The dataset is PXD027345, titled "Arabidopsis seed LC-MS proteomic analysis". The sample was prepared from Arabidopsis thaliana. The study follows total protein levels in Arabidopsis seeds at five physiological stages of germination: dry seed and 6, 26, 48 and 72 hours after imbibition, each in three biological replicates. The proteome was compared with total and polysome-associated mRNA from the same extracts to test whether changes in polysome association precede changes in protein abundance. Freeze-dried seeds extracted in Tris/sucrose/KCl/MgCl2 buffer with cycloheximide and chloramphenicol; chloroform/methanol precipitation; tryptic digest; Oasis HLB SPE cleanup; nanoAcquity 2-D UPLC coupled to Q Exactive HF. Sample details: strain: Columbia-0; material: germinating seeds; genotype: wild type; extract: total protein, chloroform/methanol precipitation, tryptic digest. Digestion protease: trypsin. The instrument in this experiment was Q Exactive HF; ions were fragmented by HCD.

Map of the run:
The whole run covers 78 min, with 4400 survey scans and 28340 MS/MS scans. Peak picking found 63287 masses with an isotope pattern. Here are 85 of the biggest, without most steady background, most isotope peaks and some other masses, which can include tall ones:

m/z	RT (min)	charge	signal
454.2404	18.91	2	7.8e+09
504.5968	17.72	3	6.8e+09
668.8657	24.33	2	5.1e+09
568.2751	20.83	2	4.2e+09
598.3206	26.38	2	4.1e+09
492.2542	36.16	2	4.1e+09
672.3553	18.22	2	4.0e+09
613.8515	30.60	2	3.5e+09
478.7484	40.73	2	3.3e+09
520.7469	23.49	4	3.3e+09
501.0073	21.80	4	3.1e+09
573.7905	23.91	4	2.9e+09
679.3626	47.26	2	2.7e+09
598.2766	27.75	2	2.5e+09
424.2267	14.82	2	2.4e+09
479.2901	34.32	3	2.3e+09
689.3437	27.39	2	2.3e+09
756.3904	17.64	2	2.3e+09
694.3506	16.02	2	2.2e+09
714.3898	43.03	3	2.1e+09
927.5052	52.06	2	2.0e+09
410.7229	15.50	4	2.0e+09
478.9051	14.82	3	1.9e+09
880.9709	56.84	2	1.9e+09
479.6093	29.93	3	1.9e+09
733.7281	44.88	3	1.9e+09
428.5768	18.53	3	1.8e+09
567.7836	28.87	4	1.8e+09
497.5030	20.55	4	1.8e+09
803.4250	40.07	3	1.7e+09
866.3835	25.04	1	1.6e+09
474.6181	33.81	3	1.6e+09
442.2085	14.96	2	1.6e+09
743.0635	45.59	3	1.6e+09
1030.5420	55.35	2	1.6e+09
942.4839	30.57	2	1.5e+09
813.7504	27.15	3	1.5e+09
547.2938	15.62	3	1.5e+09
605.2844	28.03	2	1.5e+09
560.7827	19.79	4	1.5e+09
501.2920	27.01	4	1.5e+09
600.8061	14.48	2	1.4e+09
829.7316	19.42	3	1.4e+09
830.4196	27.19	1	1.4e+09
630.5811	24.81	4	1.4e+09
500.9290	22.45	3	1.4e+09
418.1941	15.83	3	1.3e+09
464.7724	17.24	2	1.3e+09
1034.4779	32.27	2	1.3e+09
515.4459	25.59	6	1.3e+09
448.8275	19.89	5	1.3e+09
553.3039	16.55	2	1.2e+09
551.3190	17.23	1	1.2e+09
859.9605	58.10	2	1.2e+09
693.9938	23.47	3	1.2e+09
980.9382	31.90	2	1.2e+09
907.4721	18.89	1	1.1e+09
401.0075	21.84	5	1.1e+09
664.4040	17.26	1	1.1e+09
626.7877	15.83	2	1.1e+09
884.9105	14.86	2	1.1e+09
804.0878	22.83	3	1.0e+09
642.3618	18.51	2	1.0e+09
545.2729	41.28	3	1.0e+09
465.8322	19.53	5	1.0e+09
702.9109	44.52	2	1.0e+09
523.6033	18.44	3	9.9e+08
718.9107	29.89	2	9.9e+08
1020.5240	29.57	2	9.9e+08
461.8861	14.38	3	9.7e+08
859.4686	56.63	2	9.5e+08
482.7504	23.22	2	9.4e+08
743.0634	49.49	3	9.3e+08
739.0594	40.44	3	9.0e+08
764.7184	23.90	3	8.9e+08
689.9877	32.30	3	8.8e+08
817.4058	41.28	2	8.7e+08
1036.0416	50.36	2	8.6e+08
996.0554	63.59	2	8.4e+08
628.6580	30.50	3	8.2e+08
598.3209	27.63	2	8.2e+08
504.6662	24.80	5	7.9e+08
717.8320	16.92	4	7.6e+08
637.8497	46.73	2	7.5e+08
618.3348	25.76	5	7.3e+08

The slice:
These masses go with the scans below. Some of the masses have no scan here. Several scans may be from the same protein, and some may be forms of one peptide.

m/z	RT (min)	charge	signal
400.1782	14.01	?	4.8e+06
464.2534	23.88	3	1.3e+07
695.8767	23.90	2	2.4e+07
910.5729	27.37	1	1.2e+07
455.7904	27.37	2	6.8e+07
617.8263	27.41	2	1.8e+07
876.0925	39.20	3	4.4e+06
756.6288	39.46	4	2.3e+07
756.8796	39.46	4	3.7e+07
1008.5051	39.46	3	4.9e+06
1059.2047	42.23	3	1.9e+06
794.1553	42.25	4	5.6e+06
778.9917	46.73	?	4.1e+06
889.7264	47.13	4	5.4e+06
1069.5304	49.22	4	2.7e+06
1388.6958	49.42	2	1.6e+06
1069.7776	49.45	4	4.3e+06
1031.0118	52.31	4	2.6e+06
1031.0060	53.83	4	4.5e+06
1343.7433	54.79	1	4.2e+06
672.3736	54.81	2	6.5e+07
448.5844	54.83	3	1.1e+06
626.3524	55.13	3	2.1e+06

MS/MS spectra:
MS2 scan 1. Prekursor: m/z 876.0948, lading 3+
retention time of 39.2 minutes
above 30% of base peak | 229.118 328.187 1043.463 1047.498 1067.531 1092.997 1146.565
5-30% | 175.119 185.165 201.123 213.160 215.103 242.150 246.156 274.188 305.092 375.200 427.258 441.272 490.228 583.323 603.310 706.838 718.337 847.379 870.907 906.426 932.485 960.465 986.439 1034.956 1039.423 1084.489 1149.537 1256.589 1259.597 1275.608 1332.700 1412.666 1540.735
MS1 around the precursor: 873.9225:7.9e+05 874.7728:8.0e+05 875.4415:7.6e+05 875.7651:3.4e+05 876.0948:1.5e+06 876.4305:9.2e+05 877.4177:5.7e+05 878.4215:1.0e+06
Peak annotations:
| m/z | ion |
|---|---|
| 175.119 | y1 |
| 246.156 | y2 |
| 375.200 | y3 |
| 490.228 | y4 |
| 603.310 | y5 |
| 718.337 | y6 |
| 847.379 | y7 |
| 960.465 | y8 |
| 1047.498 | y9 |
| 1146.565 | y10 |
| 1275.608 | y11 |
| 1412.666 | y12 |
| 706.838 | y12²⁺ |
| 1540.735 | y13 |
| 870.907 | y15²⁺ |
| 906.426 | y16²⁺ |
| 986.439 | y17²⁺ |
| 1043.463 | y18²⁺ |
| 1092.997 | y19²⁺ |
| 1149.537 | y20²⁺ |
| 1256.589 | y22²⁺ |
| 229.118 | b2 |
| 328.187 | b3 |
| 441.272 | b4 |
| 1034.956 | y18-NH3²⁺ |
| 1084.489 | y19-NH3²⁺ |
| 1067.531 | b10-H2O |
| 201.123 | a2 |
| 185.165 | internal VL-CO |
| 213.160 | internal VL |
| 215.103 | internal DV |
| 427.258 | internal DVLV |
What it could be:
1. IDVLVNC(cam)AAEQHEVSIEDIDEAR with an M+1 precursor: confident
Source protein: Glucose and ribitol dehydrogenase homolog 2 (At3g05260, Q9MA93)

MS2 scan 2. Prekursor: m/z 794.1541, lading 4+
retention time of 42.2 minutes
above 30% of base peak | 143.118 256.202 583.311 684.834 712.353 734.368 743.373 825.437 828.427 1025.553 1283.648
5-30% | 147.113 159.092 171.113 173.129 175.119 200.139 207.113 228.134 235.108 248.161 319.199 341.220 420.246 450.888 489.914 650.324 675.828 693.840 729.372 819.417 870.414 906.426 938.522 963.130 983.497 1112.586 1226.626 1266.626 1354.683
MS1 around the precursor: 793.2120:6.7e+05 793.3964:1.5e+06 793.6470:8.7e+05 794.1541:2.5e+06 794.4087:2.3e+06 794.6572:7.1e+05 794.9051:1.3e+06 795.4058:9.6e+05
Peak annotations:
| m/z | ion |
|---|---|
| 147.113 | y1 |
| 248.161 | y2 |
| 319.199 | y3 |
| 420.246 | y4 |
| 583.311 | y5 |
| 712.353 | y6 |
| 825.437 | y7 |
| 938.522 | y8 |
| 1025.553 | y9 |
| 1112.586 | y10 |
| 1226.626 | y11 |
| 1283.648 | y12 |
| 1354.683 | y13 |
| 870.414 | b8 |
| 983.497 | b9 |
| 650.324 | b12²⁺ |
| 693.840 | b13²⁺ |
| 743.373 | b14²⁺ |
| 828.427 | b16²⁺ |
| 1266.626 | y12-NH3 |
| 684.834 | b13-H2O²⁺ |
| 734.368 | b14-H2O²⁺ |
| 819.417 | b16-H2O²⁺ |
| 143.118 | internal VA-CO |
| 171.113 | internal VA |
| 200.139 | internal IN-CO |
| 207.113 | internal AY-CO |
| 228.134 | internal IN |
| 235.108 | internal AY |
| 341.220 | internal IIN |
What it could be:
1. HMKEGSSIINTTSVVAYAGNSSLLEYTATK with an M+1 precursor: confident
Source protein: Glucose and ribitol dehydrogenase homolog 2 (At3g05260, Q9MA93)

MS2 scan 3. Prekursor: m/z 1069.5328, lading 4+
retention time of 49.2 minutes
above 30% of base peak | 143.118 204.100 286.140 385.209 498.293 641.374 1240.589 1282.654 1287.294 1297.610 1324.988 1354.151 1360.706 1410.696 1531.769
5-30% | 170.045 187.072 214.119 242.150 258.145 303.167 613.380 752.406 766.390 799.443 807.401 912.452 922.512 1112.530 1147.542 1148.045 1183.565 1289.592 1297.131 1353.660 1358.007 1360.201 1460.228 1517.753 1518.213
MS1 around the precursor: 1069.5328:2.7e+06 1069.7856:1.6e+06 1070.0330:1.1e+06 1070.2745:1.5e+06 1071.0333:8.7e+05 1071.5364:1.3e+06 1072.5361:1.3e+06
Peak annotations:
| m/z | ion |
|---|---|
| 204.100 | y2 |
| 303.167 | y3 |
| 752.406 | b7 |
| 922.512 | b9 |
| 187.072 | y2-NH3 |
| 286.140 | y3-NH3 |
What it could be:
1. RAAQPVEVAPSYVFLAC(cam)NHC(cam)SSYYTGQILHPNGGLIVNA with an M+1 precursor: doubtful
2. RAAQPVEVAPSYVFLAC(cam)NHC(cam)SSYYTGQILHPN(deam)GGLIVNA: doubtful
Deamidation and a 13C precursor both add about 1 Da.
Source protein: Glucose and ribitol dehydrogenase homolog 2 (At3g05260, Q9MA93), if the peptide is right

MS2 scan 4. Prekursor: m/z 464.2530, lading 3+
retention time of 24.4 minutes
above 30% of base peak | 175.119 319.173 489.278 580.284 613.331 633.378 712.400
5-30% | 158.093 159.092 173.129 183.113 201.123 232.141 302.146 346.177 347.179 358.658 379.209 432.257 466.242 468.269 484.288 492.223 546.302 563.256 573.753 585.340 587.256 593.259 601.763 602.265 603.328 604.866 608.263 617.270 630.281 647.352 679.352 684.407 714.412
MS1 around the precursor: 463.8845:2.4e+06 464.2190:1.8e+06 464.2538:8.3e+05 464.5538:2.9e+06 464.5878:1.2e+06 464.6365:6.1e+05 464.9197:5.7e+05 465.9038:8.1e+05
Peak annotations:
| m/z | ion |
|---|---|
| 175.119 | y1 |
| 232.141 | y2 |
| 379.209 | y3 |
| 466.242 | y4 |
| 580.284 | y5 |
| 679.352 | y6 |
| 346.177 | y9³⁺ |
| 484.288 | b4 |
| 613.331 | b5 |
| 712.400 | b6 |
| 158.093 | y1-NH3 |
| 563.256 | y5-NH3 |
| 585.340 | a5 |
| 684.407 | a6 |
What it could be:
1. RVVEEVVNSFGR: confident
Source protein: Glucose and ribitol dehydrogenase homolog 2 (At3g05260, Q9MA93)

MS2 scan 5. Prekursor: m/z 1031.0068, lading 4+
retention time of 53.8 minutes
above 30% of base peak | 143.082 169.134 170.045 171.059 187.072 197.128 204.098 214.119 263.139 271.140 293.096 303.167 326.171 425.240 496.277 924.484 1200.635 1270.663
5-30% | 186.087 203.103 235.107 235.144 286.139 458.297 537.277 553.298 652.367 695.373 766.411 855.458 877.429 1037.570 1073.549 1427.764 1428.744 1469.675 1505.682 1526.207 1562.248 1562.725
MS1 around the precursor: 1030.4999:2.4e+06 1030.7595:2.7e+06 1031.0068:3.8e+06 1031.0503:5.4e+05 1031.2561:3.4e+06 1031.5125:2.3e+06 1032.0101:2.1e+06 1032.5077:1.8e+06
Peak annotations:
| m/z | ion |
|---|---|
| 204.098 | y2 |
| 303.167 | y3 |
| 855.458 | y9 |
| 143.082 | b2 |
| 271.140 | b3 |
| 695.373 | b7 |
| 766.411 | b8 |
| 186.087 | y2-H2O |
| 187.072 | y2-NH3 |
| 286.139 | y3-NH3 |
| 326.171 | internal PVE |
| 425.240 | internal PVEV |
| 496.277 | internal PVEVA |
| 553.298 | internal PN(deam)GGLI |
What it could be:
1. AAQPVEVAPSYVFLAC(cam)NHC(cam)SSYYTGQILHPN(deam)GGLIVNA with an M+2 precursor: tentative
Source protein: Glucose and ribitol dehydrogenase homolog 2 (At3g05260, Q9MA93), if the peptide is right

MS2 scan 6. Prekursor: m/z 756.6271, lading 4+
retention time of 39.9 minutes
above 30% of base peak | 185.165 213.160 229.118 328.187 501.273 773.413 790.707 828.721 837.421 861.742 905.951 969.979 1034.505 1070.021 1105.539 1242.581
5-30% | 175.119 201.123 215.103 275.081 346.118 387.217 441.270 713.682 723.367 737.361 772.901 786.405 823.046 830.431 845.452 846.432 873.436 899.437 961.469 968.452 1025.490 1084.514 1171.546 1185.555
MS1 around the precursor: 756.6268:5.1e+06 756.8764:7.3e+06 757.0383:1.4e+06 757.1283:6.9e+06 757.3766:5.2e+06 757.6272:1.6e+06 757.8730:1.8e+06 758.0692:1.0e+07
Peak annotations:
| m/z | ion |
|---|---|
| 175.119 | y1 |
| 387.217 | y6²⁺ |
| 501.273 | y8²⁺ |
| 723.367 | y12²⁺ |
| 772.901 | y13²⁺ |
| 837.421 | y14²⁺ |
| 905.951 | y15²⁺ |
| 969.979 | y16²⁺ |
| 1034.505 | y17²⁺ |
| 1070.021 | y18²⁺ |
| 713.682 | y18³⁺ |
| 1105.539 | y19²⁺ |
| 737.361 | y19³⁺ |
| 1185.555 | y20²⁺ |
| 790.707 | y20³⁺ |
| 1242.581 | y21²⁺ |
| 828.721 | y21³⁺ |
| 861.742 | y22³⁺ |
| 899.437 | y23³⁺ |
| 229.118 | b2 |
| 328.187 | b3 |
| 441.270 | b4 |
| 961.469 | y16-NH3²⁺ |
| 1025.490 | y17-H2O²⁺ |
| 201.123 | a2 |
| 185.165 | internal VL-CO |
| 213.160 | internal VL |
| 215.103 | internal DV |
| 275.081 | internal NC(cam) |
| 346.118 | internal NC(cam)A |
What it could be:
1. IDVLVNC(cam)AAEQHEVSIEDIDEARLER: confident
Source protein: Glucose and ribitol dehydrogenase homolog 2 (At3g05260, Q9MA93)

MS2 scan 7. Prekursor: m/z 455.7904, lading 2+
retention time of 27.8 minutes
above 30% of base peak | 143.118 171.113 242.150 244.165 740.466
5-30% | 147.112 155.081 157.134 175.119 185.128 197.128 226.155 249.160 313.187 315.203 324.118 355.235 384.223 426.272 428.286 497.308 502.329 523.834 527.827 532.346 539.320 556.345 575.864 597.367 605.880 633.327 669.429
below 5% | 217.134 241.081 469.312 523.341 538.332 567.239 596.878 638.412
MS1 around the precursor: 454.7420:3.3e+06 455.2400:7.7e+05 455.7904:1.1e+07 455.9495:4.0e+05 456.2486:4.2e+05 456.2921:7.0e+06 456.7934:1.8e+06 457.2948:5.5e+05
Peak annotations:
| m/z | ion |
|---|---|
| 147.112 | y1 |
| 244.165 | y2 |
| 315.203 | y3 |
| 428.286 | y4 |
| 556.345 | y5 |
| 669.429 | y6 |
| 740.466 | y7 |
| 171.113 | b2 |
| 242.150 | b3 |
| 355.235 | b4 |
| 226.155 | y2-H2O |
| 539.320 | y5-NH3 |
| 143.118 | a2 |
| 157.134 | internal LA-CO |
| 185.128 | internal LA |
| 313.187 | internal ALQ |
| 426.272 | internal LALQ |
What it could be:
1. GLALQLAPK: confident
Source protein: Glucose and ribitol dehydrogenase homolog 2 (At3g05260, Q9MA93)

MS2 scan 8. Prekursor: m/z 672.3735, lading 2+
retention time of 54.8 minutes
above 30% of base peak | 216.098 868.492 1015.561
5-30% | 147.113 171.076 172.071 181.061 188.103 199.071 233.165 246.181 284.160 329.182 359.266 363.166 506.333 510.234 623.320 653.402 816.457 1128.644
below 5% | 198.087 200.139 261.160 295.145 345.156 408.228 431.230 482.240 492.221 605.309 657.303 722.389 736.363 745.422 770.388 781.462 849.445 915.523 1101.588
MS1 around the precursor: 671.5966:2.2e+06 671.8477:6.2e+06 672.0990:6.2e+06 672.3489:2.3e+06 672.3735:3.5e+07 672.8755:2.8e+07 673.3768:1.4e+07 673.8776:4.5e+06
Peak annotations:
| m/z | ion |
|---|---|
| 147.113 | y1 |
| 246.181 | y2 |
| 359.266 | y3 |
| 506.333 | y4 |
| 653.402 | y5 |
| 781.462 | y6 |
| 868.492 | y7 |
| 1015.561 | y8 |
| 1128.644 | y9 |
| 216.098 | b2 |
| 329.182 | b3 |
| 198.087 | b2-H2O |
| 199.071 | b2-NH3 |
| 188.103 | a2 |
| 233.165 | internal IF-CO |
| 261.160 | internal IF |
| 295.145 | internal FF |
| 345.156 | internal FSQ-H2O |
| 363.166 | internal FSQ |
| 408.228 | internal FFL |
| 510.234 | internal FSQF |
What it could be:
1. TNIFSQFFLVK: confident
Source protein: Glucose and ribitol dehydrogenase homolog 2 (At3g05260, Q9MA93)

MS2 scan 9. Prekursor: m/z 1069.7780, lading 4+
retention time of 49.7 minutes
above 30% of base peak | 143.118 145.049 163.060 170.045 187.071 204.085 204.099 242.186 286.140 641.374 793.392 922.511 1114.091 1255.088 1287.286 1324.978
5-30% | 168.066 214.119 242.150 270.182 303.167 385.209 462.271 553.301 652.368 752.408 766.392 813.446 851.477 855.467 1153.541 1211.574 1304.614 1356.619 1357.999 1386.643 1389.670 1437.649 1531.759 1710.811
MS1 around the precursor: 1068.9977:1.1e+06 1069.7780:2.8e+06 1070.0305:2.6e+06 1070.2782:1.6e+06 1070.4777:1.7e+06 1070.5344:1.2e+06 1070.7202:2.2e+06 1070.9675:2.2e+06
Peak annotations:
| m/z | ion |
|---|---|
| 204.099 | y2 |
| 303.167 | y3 |
| 855.467 | y9 |
| 553.301 | y11²⁺ |
| 752.408 | b7 |
| 851.477 | b8 |
| 922.511 | b9 |
| 1304.614 | b23²⁺ |
| 1710.811 | b30²⁺ |
| 1211.574 | b32³⁺ |
| 1287.286 | b35³⁺ |
| 1324.978 | b36³⁺ |
| 1357.999 | b37³⁺ |
| 187.071 | y2-NH3 |
| 286.140 | y3-NH3 |
What it could be:
1. RAAQPVEVAPSYVFLAC(cam)NHC(cam)SSYYTGQILHPN(deam)GGLIVNA with an M+1 precursor: fairly confident
Source protein: Glucose and ribitol dehydrogenase homolog 2 (At3g05260, Q9MA93)

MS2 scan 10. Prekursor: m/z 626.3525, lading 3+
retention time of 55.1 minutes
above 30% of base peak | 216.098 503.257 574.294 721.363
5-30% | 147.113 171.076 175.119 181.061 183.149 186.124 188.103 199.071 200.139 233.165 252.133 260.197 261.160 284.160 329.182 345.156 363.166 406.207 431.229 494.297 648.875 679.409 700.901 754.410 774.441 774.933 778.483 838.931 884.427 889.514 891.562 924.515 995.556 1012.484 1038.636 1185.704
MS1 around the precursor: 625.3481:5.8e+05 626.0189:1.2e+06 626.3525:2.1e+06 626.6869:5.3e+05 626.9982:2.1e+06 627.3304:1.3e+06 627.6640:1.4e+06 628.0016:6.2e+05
Peak annotations:
| m/z | ion |
|---|---|
| 147.113 | y1 |
| 260.197 | y2 |
| 494.297 | y4 |
| 774.933 | y12²⁺ |
| 216.098 | b2 |
| 329.182 | b3 |
| 199.071 | b2-NH3 |
| 188.103 | a2 |
| 345.156 | internal FSQ-H2O |
| 363.166 | internal FSQ |
What it could be:
1. TNIFSQFFLVK(cm)YALK: doubtful
Source protein: Glucose and ribitol dehydrogenase homolog 2 (At3g05260, Q9MA93), if the peptide is right

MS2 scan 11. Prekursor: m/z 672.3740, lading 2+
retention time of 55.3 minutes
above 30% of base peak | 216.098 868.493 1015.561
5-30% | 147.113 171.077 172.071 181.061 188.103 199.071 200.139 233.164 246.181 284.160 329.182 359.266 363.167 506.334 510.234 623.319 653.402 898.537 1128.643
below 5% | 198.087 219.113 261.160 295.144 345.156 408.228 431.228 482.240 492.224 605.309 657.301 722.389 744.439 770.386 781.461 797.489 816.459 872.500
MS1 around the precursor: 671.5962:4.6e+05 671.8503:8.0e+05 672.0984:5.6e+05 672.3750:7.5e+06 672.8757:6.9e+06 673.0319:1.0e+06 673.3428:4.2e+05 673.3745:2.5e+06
Same precursor as scan 8. The peaks in common include scan 8's y2, y3, y4, y5, y6, y7, y8 and y9.
Peak annotations:
| m/z | ion |
|---|---|
| 147.113 | y1 |
| 246.181 | y2 |
| 359.266 | y3 |
| 506.334 | y4 |
| 653.402 | y5 |
| 781.461 | y6 |
| 868.493 | y7 |
| 1015.561 | y8 |
| 1128.643 | y9 |
| 216.098 | b2 |
| 329.182 | b3 |
| 198.087 | b2-H2O |
| 199.071 | b2-NH3 |
| 188.103 | a2 |
| 233.164 | internal IF-CO |
| 261.160 | internal IF |
| 295.144 | internal FF |
| 345.156 | internal FSQ-H2O |
| 363.167 | internal FSQ |
| 408.228 | internal FFL |
| 510.234 | internal FSQF |
What it could be:
1. TNIFSQFFLVK: confident
Source protein: Glucose and ribitol dehydrogenase homolog 2 (At3g05260, Q9MA93)

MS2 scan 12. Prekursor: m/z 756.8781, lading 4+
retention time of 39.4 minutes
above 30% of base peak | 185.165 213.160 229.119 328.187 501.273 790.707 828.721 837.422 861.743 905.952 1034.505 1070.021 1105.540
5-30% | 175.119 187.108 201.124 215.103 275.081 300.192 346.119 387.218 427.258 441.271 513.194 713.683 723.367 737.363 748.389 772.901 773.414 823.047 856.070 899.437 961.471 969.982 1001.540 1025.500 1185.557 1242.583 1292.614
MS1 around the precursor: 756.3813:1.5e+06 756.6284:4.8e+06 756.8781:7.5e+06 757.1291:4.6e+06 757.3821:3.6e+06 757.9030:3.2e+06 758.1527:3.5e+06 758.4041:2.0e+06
Peak annotations:
| m/z | ion |
|---|---|
| 175.119 | y1 |
| 387.218 | y6²⁺ |
| 1001.540 | y8 |
| 501.273 | y8²⁺ |
| 723.367 | y12²⁺ |
| 772.901 | y13²⁺ |
| 837.422 | y14²⁺ |
| 905.952 | y15²⁺ |
| 969.982 | y16²⁺ |
| 1034.505 | y17²⁺ |
| 1070.021 | y18²⁺ |
| 713.683 | y18³⁺ |
| 1105.540 | y19²⁺ |
| 737.363 | y19³⁺ |
| 1185.557 | y20²⁺ |
| 790.707 | y20³⁺ |
| 1242.583 | y21²⁺ |
| 828.721 | y21³⁺ |
| 861.743 | y22³⁺ |
| 899.437 | y23³⁺ |
| 229.119 | b2 |
| 328.187 | b3 |
| 441.271 | b4 |
| 961.471 | y16-NH3²⁺ |
| 1025.500 | y17-H2O²⁺ |
| 201.124 | a2 |
| 300.192 | a3 |
| 185.165 | internal VL-CO |
| 187.108 | internal VS |
| 213.160 | internal VL |
| 215.103 | internal DV |
| 275.081 | internal NC(cam) |
| 346.119 | internal NC(cam)A |
| 427.258 | internal DVLV |
What it could be:
1. IDVLVNC(cam)AAEQHEVSIEDIDEARLER with an M+1 precursor: confident
Source protein: Glucose and ribitol dehydrogenase homolog 2 (At3g05260, Q9MA93)

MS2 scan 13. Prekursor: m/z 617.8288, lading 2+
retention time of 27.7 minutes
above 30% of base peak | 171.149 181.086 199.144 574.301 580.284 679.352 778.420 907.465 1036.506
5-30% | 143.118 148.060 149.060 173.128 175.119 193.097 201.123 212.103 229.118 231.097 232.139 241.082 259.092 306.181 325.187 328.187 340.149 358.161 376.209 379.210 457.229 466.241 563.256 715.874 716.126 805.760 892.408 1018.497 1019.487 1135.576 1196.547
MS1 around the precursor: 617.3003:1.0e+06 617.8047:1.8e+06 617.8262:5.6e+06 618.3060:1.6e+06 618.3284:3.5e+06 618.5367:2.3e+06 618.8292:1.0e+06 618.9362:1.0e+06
Relative to scan 4, this peptide measures about 156.09 Da lighter. Shared peaks include that scan's y1, y2, y3, y4, y5 and y6. Moved by the same mass: scan 4's b4 to 328.187 (b3 here), b5 to 457.229 (b4 here).
Peak annotations:
| m/z | ion |
|---|---|
| 175.119 | y1 |
| 232.139 | y2 |
| 379.210 | y3 |
| 466.241 | y4 |
| 580.284 | y5 |
| 679.352 | y6 |
| 778.420 | y7 |
| 907.465 | y8 |
| 1036.506 | y9 |
| 1135.576 | y10 |
| 199.144 | b2 |
| 328.187 | b3 |
| 457.229 | b4 |
| 563.256 | y5-NH3 |
| 1018.497 | y9-H2O |
| 1019.487 | y9-NH3 |
| 171.149 | a2 |
| 201.123 | internal VE-CO |
| 229.118 | internal VE |
| 231.097 | internal EE-CO |
| 241.082 | internal EE-H2O |
| 259.092 | internal EE |
| 340.149 | internal VEE-H2O |
| 358.161 | internal VEE |
What it could be:
1. VVEEVVNSFGR: confident
Source protein: Glucose and ribitol dehydrogenase homolog 2 (At3g05260, Q9MA93)

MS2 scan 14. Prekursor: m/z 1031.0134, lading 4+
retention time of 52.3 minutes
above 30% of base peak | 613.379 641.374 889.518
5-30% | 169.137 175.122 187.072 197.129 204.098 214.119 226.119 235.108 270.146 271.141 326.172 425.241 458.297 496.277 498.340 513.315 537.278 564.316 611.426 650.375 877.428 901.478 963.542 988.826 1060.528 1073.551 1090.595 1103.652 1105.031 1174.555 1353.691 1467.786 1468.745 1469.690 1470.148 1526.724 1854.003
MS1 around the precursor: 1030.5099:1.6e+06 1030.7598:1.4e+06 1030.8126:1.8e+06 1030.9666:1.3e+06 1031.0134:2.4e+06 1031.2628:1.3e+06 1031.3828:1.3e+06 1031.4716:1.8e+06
Peak annotations:
| m/z | ion |
|---|---|
| 204.098 | y2 |
| 496.277 | y10²⁺ |
| 271.141 | b3 |
| 187.072 | y2-NH3 |
What it could be:
1. AAQPVEVAPSYVFLAC(cam)NHC(cam)SSYYTGQILHPNGGLIVNA with an M+3 precursor: tentative
2. AAQPVEVAPSYVFLAC(cam)NHC(cam)SSYYTGQILHPN(deam)GGLIVNA with an M+2 precursor: doubtful
Deamidation and a 13C precursor both add about 1 Da.
Source protein: Glucose and ribitol dehydrogenase homolog 2 (At3g05260, Q9MA93), if the peptide is right

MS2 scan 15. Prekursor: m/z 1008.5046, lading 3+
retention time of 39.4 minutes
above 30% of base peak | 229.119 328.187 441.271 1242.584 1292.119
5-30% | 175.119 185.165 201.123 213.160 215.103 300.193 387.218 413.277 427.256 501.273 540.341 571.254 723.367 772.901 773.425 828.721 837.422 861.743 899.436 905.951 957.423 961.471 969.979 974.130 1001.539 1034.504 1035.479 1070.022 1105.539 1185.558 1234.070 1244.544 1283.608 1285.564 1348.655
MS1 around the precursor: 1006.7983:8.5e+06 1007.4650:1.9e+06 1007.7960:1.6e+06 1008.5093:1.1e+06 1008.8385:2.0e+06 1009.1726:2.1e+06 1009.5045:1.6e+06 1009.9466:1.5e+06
Same neutral mass as scan 6, in a different charge state and at about the same time. Recurring here: that scan's y15²⁺, y16²⁺, y17²⁺, y18²⁺, y19²⁺, y20²⁺, y21²⁺ and y23³⁺.
Peak annotations:
| m/z | ion |
|---|---|
| 175.119 | y1 |
| 773.425 | y6 |
| 387.218 | y6²⁺ |
| 1001.539 | y8 |
| 501.273 | y8²⁺ |
| 723.367 | y12²⁺ |
| 772.901 | y13²⁺ |
| 837.422 | y14²⁺ |
| 905.951 | y15²⁺ |
| 969.979 | y16²⁺ |
| 1034.504 | y17²⁺ |
| 1070.022 | y18²⁺ |
| 1105.539 | y19²⁺ |
| 1185.558 | y20²⁺ |
| 1242.584 | y21²⁺ |
| 1292.119 | y22²⁺ |
| 1348.655 | y23²⁺ |
| 899.436 | y23³⁺ |
| 229.119 | b2 |
| 328.187 | b3 |
| 441.271 | b4 |
| 540.341 | b5 |
| 961.471 | y16-NH3²⁺ |
| 1234.070 | y21-NH3²⁺ |
| 1283.608 | y22-NH3²⁺ |
| 201.123 | a2 |
| 300.193 | a3 |
| 413.277 | a4 |
| 185.165 | internal VL-CO |
| 213.160 | internal VL |
| 215.103 | internal DV |
| 427.256 | internal DVLV |
What it could be:
1. IDVLVNC(cam)AAEQHEVSIEDIDEARLER: confident
Source protein: Glucose and ribitol dehydrogenase homolog 2 (At3g05260, Q9MA93)

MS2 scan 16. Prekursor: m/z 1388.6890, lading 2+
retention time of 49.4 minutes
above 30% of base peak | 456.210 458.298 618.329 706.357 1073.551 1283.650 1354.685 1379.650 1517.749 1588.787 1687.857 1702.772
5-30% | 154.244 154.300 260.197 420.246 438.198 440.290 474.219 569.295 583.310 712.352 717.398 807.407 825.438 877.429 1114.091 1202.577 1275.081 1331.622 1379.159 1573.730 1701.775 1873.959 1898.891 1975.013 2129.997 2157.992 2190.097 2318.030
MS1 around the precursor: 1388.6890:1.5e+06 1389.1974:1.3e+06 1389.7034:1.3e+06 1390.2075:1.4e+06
Peak annotations:
| m/z | ion |
|---|---|
| 420.246 | y4 |
| 583.310 | y5 |
| 712.352 | y6 |
| 825.438 | y7 |
| 1283.650 | y12 |
| 1354.685 | y13 |
| 1517.749 | y14 |
| 1588.787 | y15 |
| 1687.857 | y16 |
| 1873.959 | y18 |
| 1975.013 | y19 |
| 2190.097 | y21 |
| 474.219 | b5 |
| 456.210 | b5-H2O |
| 569.295 | b6-H2O |
What it could be:
1. EGSSIINTTSVVAYAGNSSLLEYTATK: fairly confident
Source protein: Glucose and ribitol dehydrogenase homolog 2 (At3g05260, Q9MA93)

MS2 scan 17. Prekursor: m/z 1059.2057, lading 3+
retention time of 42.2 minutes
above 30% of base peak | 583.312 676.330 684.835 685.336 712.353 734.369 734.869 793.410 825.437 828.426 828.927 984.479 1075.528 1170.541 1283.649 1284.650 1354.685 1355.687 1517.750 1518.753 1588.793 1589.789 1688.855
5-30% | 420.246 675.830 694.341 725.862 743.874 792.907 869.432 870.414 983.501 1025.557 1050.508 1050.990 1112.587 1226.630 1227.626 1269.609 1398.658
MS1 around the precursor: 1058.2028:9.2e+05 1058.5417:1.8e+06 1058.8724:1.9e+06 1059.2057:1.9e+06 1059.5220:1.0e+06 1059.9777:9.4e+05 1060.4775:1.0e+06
Peak annotations:
| m/z | ion |
|---|---|
| 420.246 | y4 |
| 583.312 | y5 |
| 712.353 | y6 |
| 825.437 | y7 |
| 1025.557 | y9 |
| 1112.587 | y10 |
| 1226.630 | y11 |
| 1283.649 | y12 |
| 1354.685 | y13 |
| 1517.750 | y14 |
| 1588.793 | y15 |
| 870.414 | b8 |
| 983.501 | b9 |
| 792.907 | b15²⁺ |
| 828.426 | b16²⁺ |
| 694.341 | y6-H2O |
| 684.835 | b13-H2O²⁺ |
| 734.369 | b14-H2O²⁺ |
| 685.336 | b13-H2O²⁺+i |
| 734.869 | b14-H2O²⁺+i |
| 793.410 | b15²⁺+i |
| 828.927 | b16²⁺+i |
| 1227.626 | y11+i |
| 1284.650 | y12+i |
| 1355.687 | y13+i |
| 1518.753 | y14+i |
| 1589.789 | y15+i |
What it could be:
1. HMKEGSSIINTTSVVAYAGNSSLLEYTATK with an M+3 precursor: fairly confident
Source protein: Glucose and ribitol dehydrogenase homolog 2 (At3g05260, Q9MA93)

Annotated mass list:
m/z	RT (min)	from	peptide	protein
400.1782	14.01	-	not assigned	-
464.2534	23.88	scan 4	RVVEEVVNSFGR	At3g05260
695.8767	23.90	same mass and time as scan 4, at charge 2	RVVEEVVNSFGR	At3g05260
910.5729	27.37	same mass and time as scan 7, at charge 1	GLALQLAPK	At3g05260
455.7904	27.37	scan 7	GLALQLAPK	At3g05260
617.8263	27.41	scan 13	VVEEVVNSFGR	At3g05260
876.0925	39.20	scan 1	IDVLVNC(cam)AAEQHEVSIEDIDEAR with an M+1 precursor	At3g05260
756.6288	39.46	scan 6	IDVLVNC(cam)AAEQHEVSIEDIDEARLER	At3g05260
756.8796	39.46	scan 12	IDVLVNC(cam)AAEQHEVSIEDIDEARLER with an M+1 precursor	At3g05260
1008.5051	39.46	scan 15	IDVLVNC(cam)AAEQHEVSIEDIDEARLER	At3g05260
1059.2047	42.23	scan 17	HMKEGSSIINTTSVVAYAGNSSLLEYTATK with an M+3 precursor	At3g05260
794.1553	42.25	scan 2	HMKEGSSIINTTSVVAYAGNSSLLEYTATK with an M+1 precursor	At3g05260
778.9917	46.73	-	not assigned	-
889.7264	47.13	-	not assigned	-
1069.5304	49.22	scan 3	RAAQPVEVAPSYVFLAC(cam)NHC(cam)SSYYTGQILHPNGGLIVNA with an M+1 precursor (only a guess)	At3g05260, if the peptide is right
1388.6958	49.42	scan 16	EGSSIINTTSVVAYAGNSSLLEYTATK	At3g05260
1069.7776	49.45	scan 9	RAAQPVEVAPSYVFLAC(cam)NHC(cam)SSYYTGQILHPN(deam)GGLIVNA with an M+1 precursor	At3g05260
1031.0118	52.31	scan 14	AAQPVEVAPSYVFLAC(cam)NHC(cam)SSYYTGQILHPNGGLIVNA with an M+3 precursor (only a guess)	At3g05260, if the peptide is right
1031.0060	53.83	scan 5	AAQPVEVAPSYVFLAC(cam)NHC(cam)SSYYTGQILHPN(deam)GGLIVNA with an M+2 precursor (uncertain)	At3g05260, if the peptide is right
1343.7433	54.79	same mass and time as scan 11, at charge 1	TNIFSQFFLVK	At3g05260
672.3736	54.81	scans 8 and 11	TNIFSQFFLVK	At3g05260
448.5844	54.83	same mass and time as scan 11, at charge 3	TNIFSQFFLVK	At3g05260
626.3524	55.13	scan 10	TNIFSQFFLVK(cm)YALK (only a guess)	At3g05260, if the peptide is right

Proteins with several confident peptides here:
- Scans 1, 2, 4, 6, 7, 8, 9, 11, 12, 13, 15, 16 and 17: 9 peptides of Glucose and ribitol dehydrogenase homolog 2 (At3g05260, Q9MA93). These scans cover residues 112-149, 153-163, 168-197, 206-214 and 251-289 of its 289 residues. Scans 3, 5, 10 and 14 may belong here too.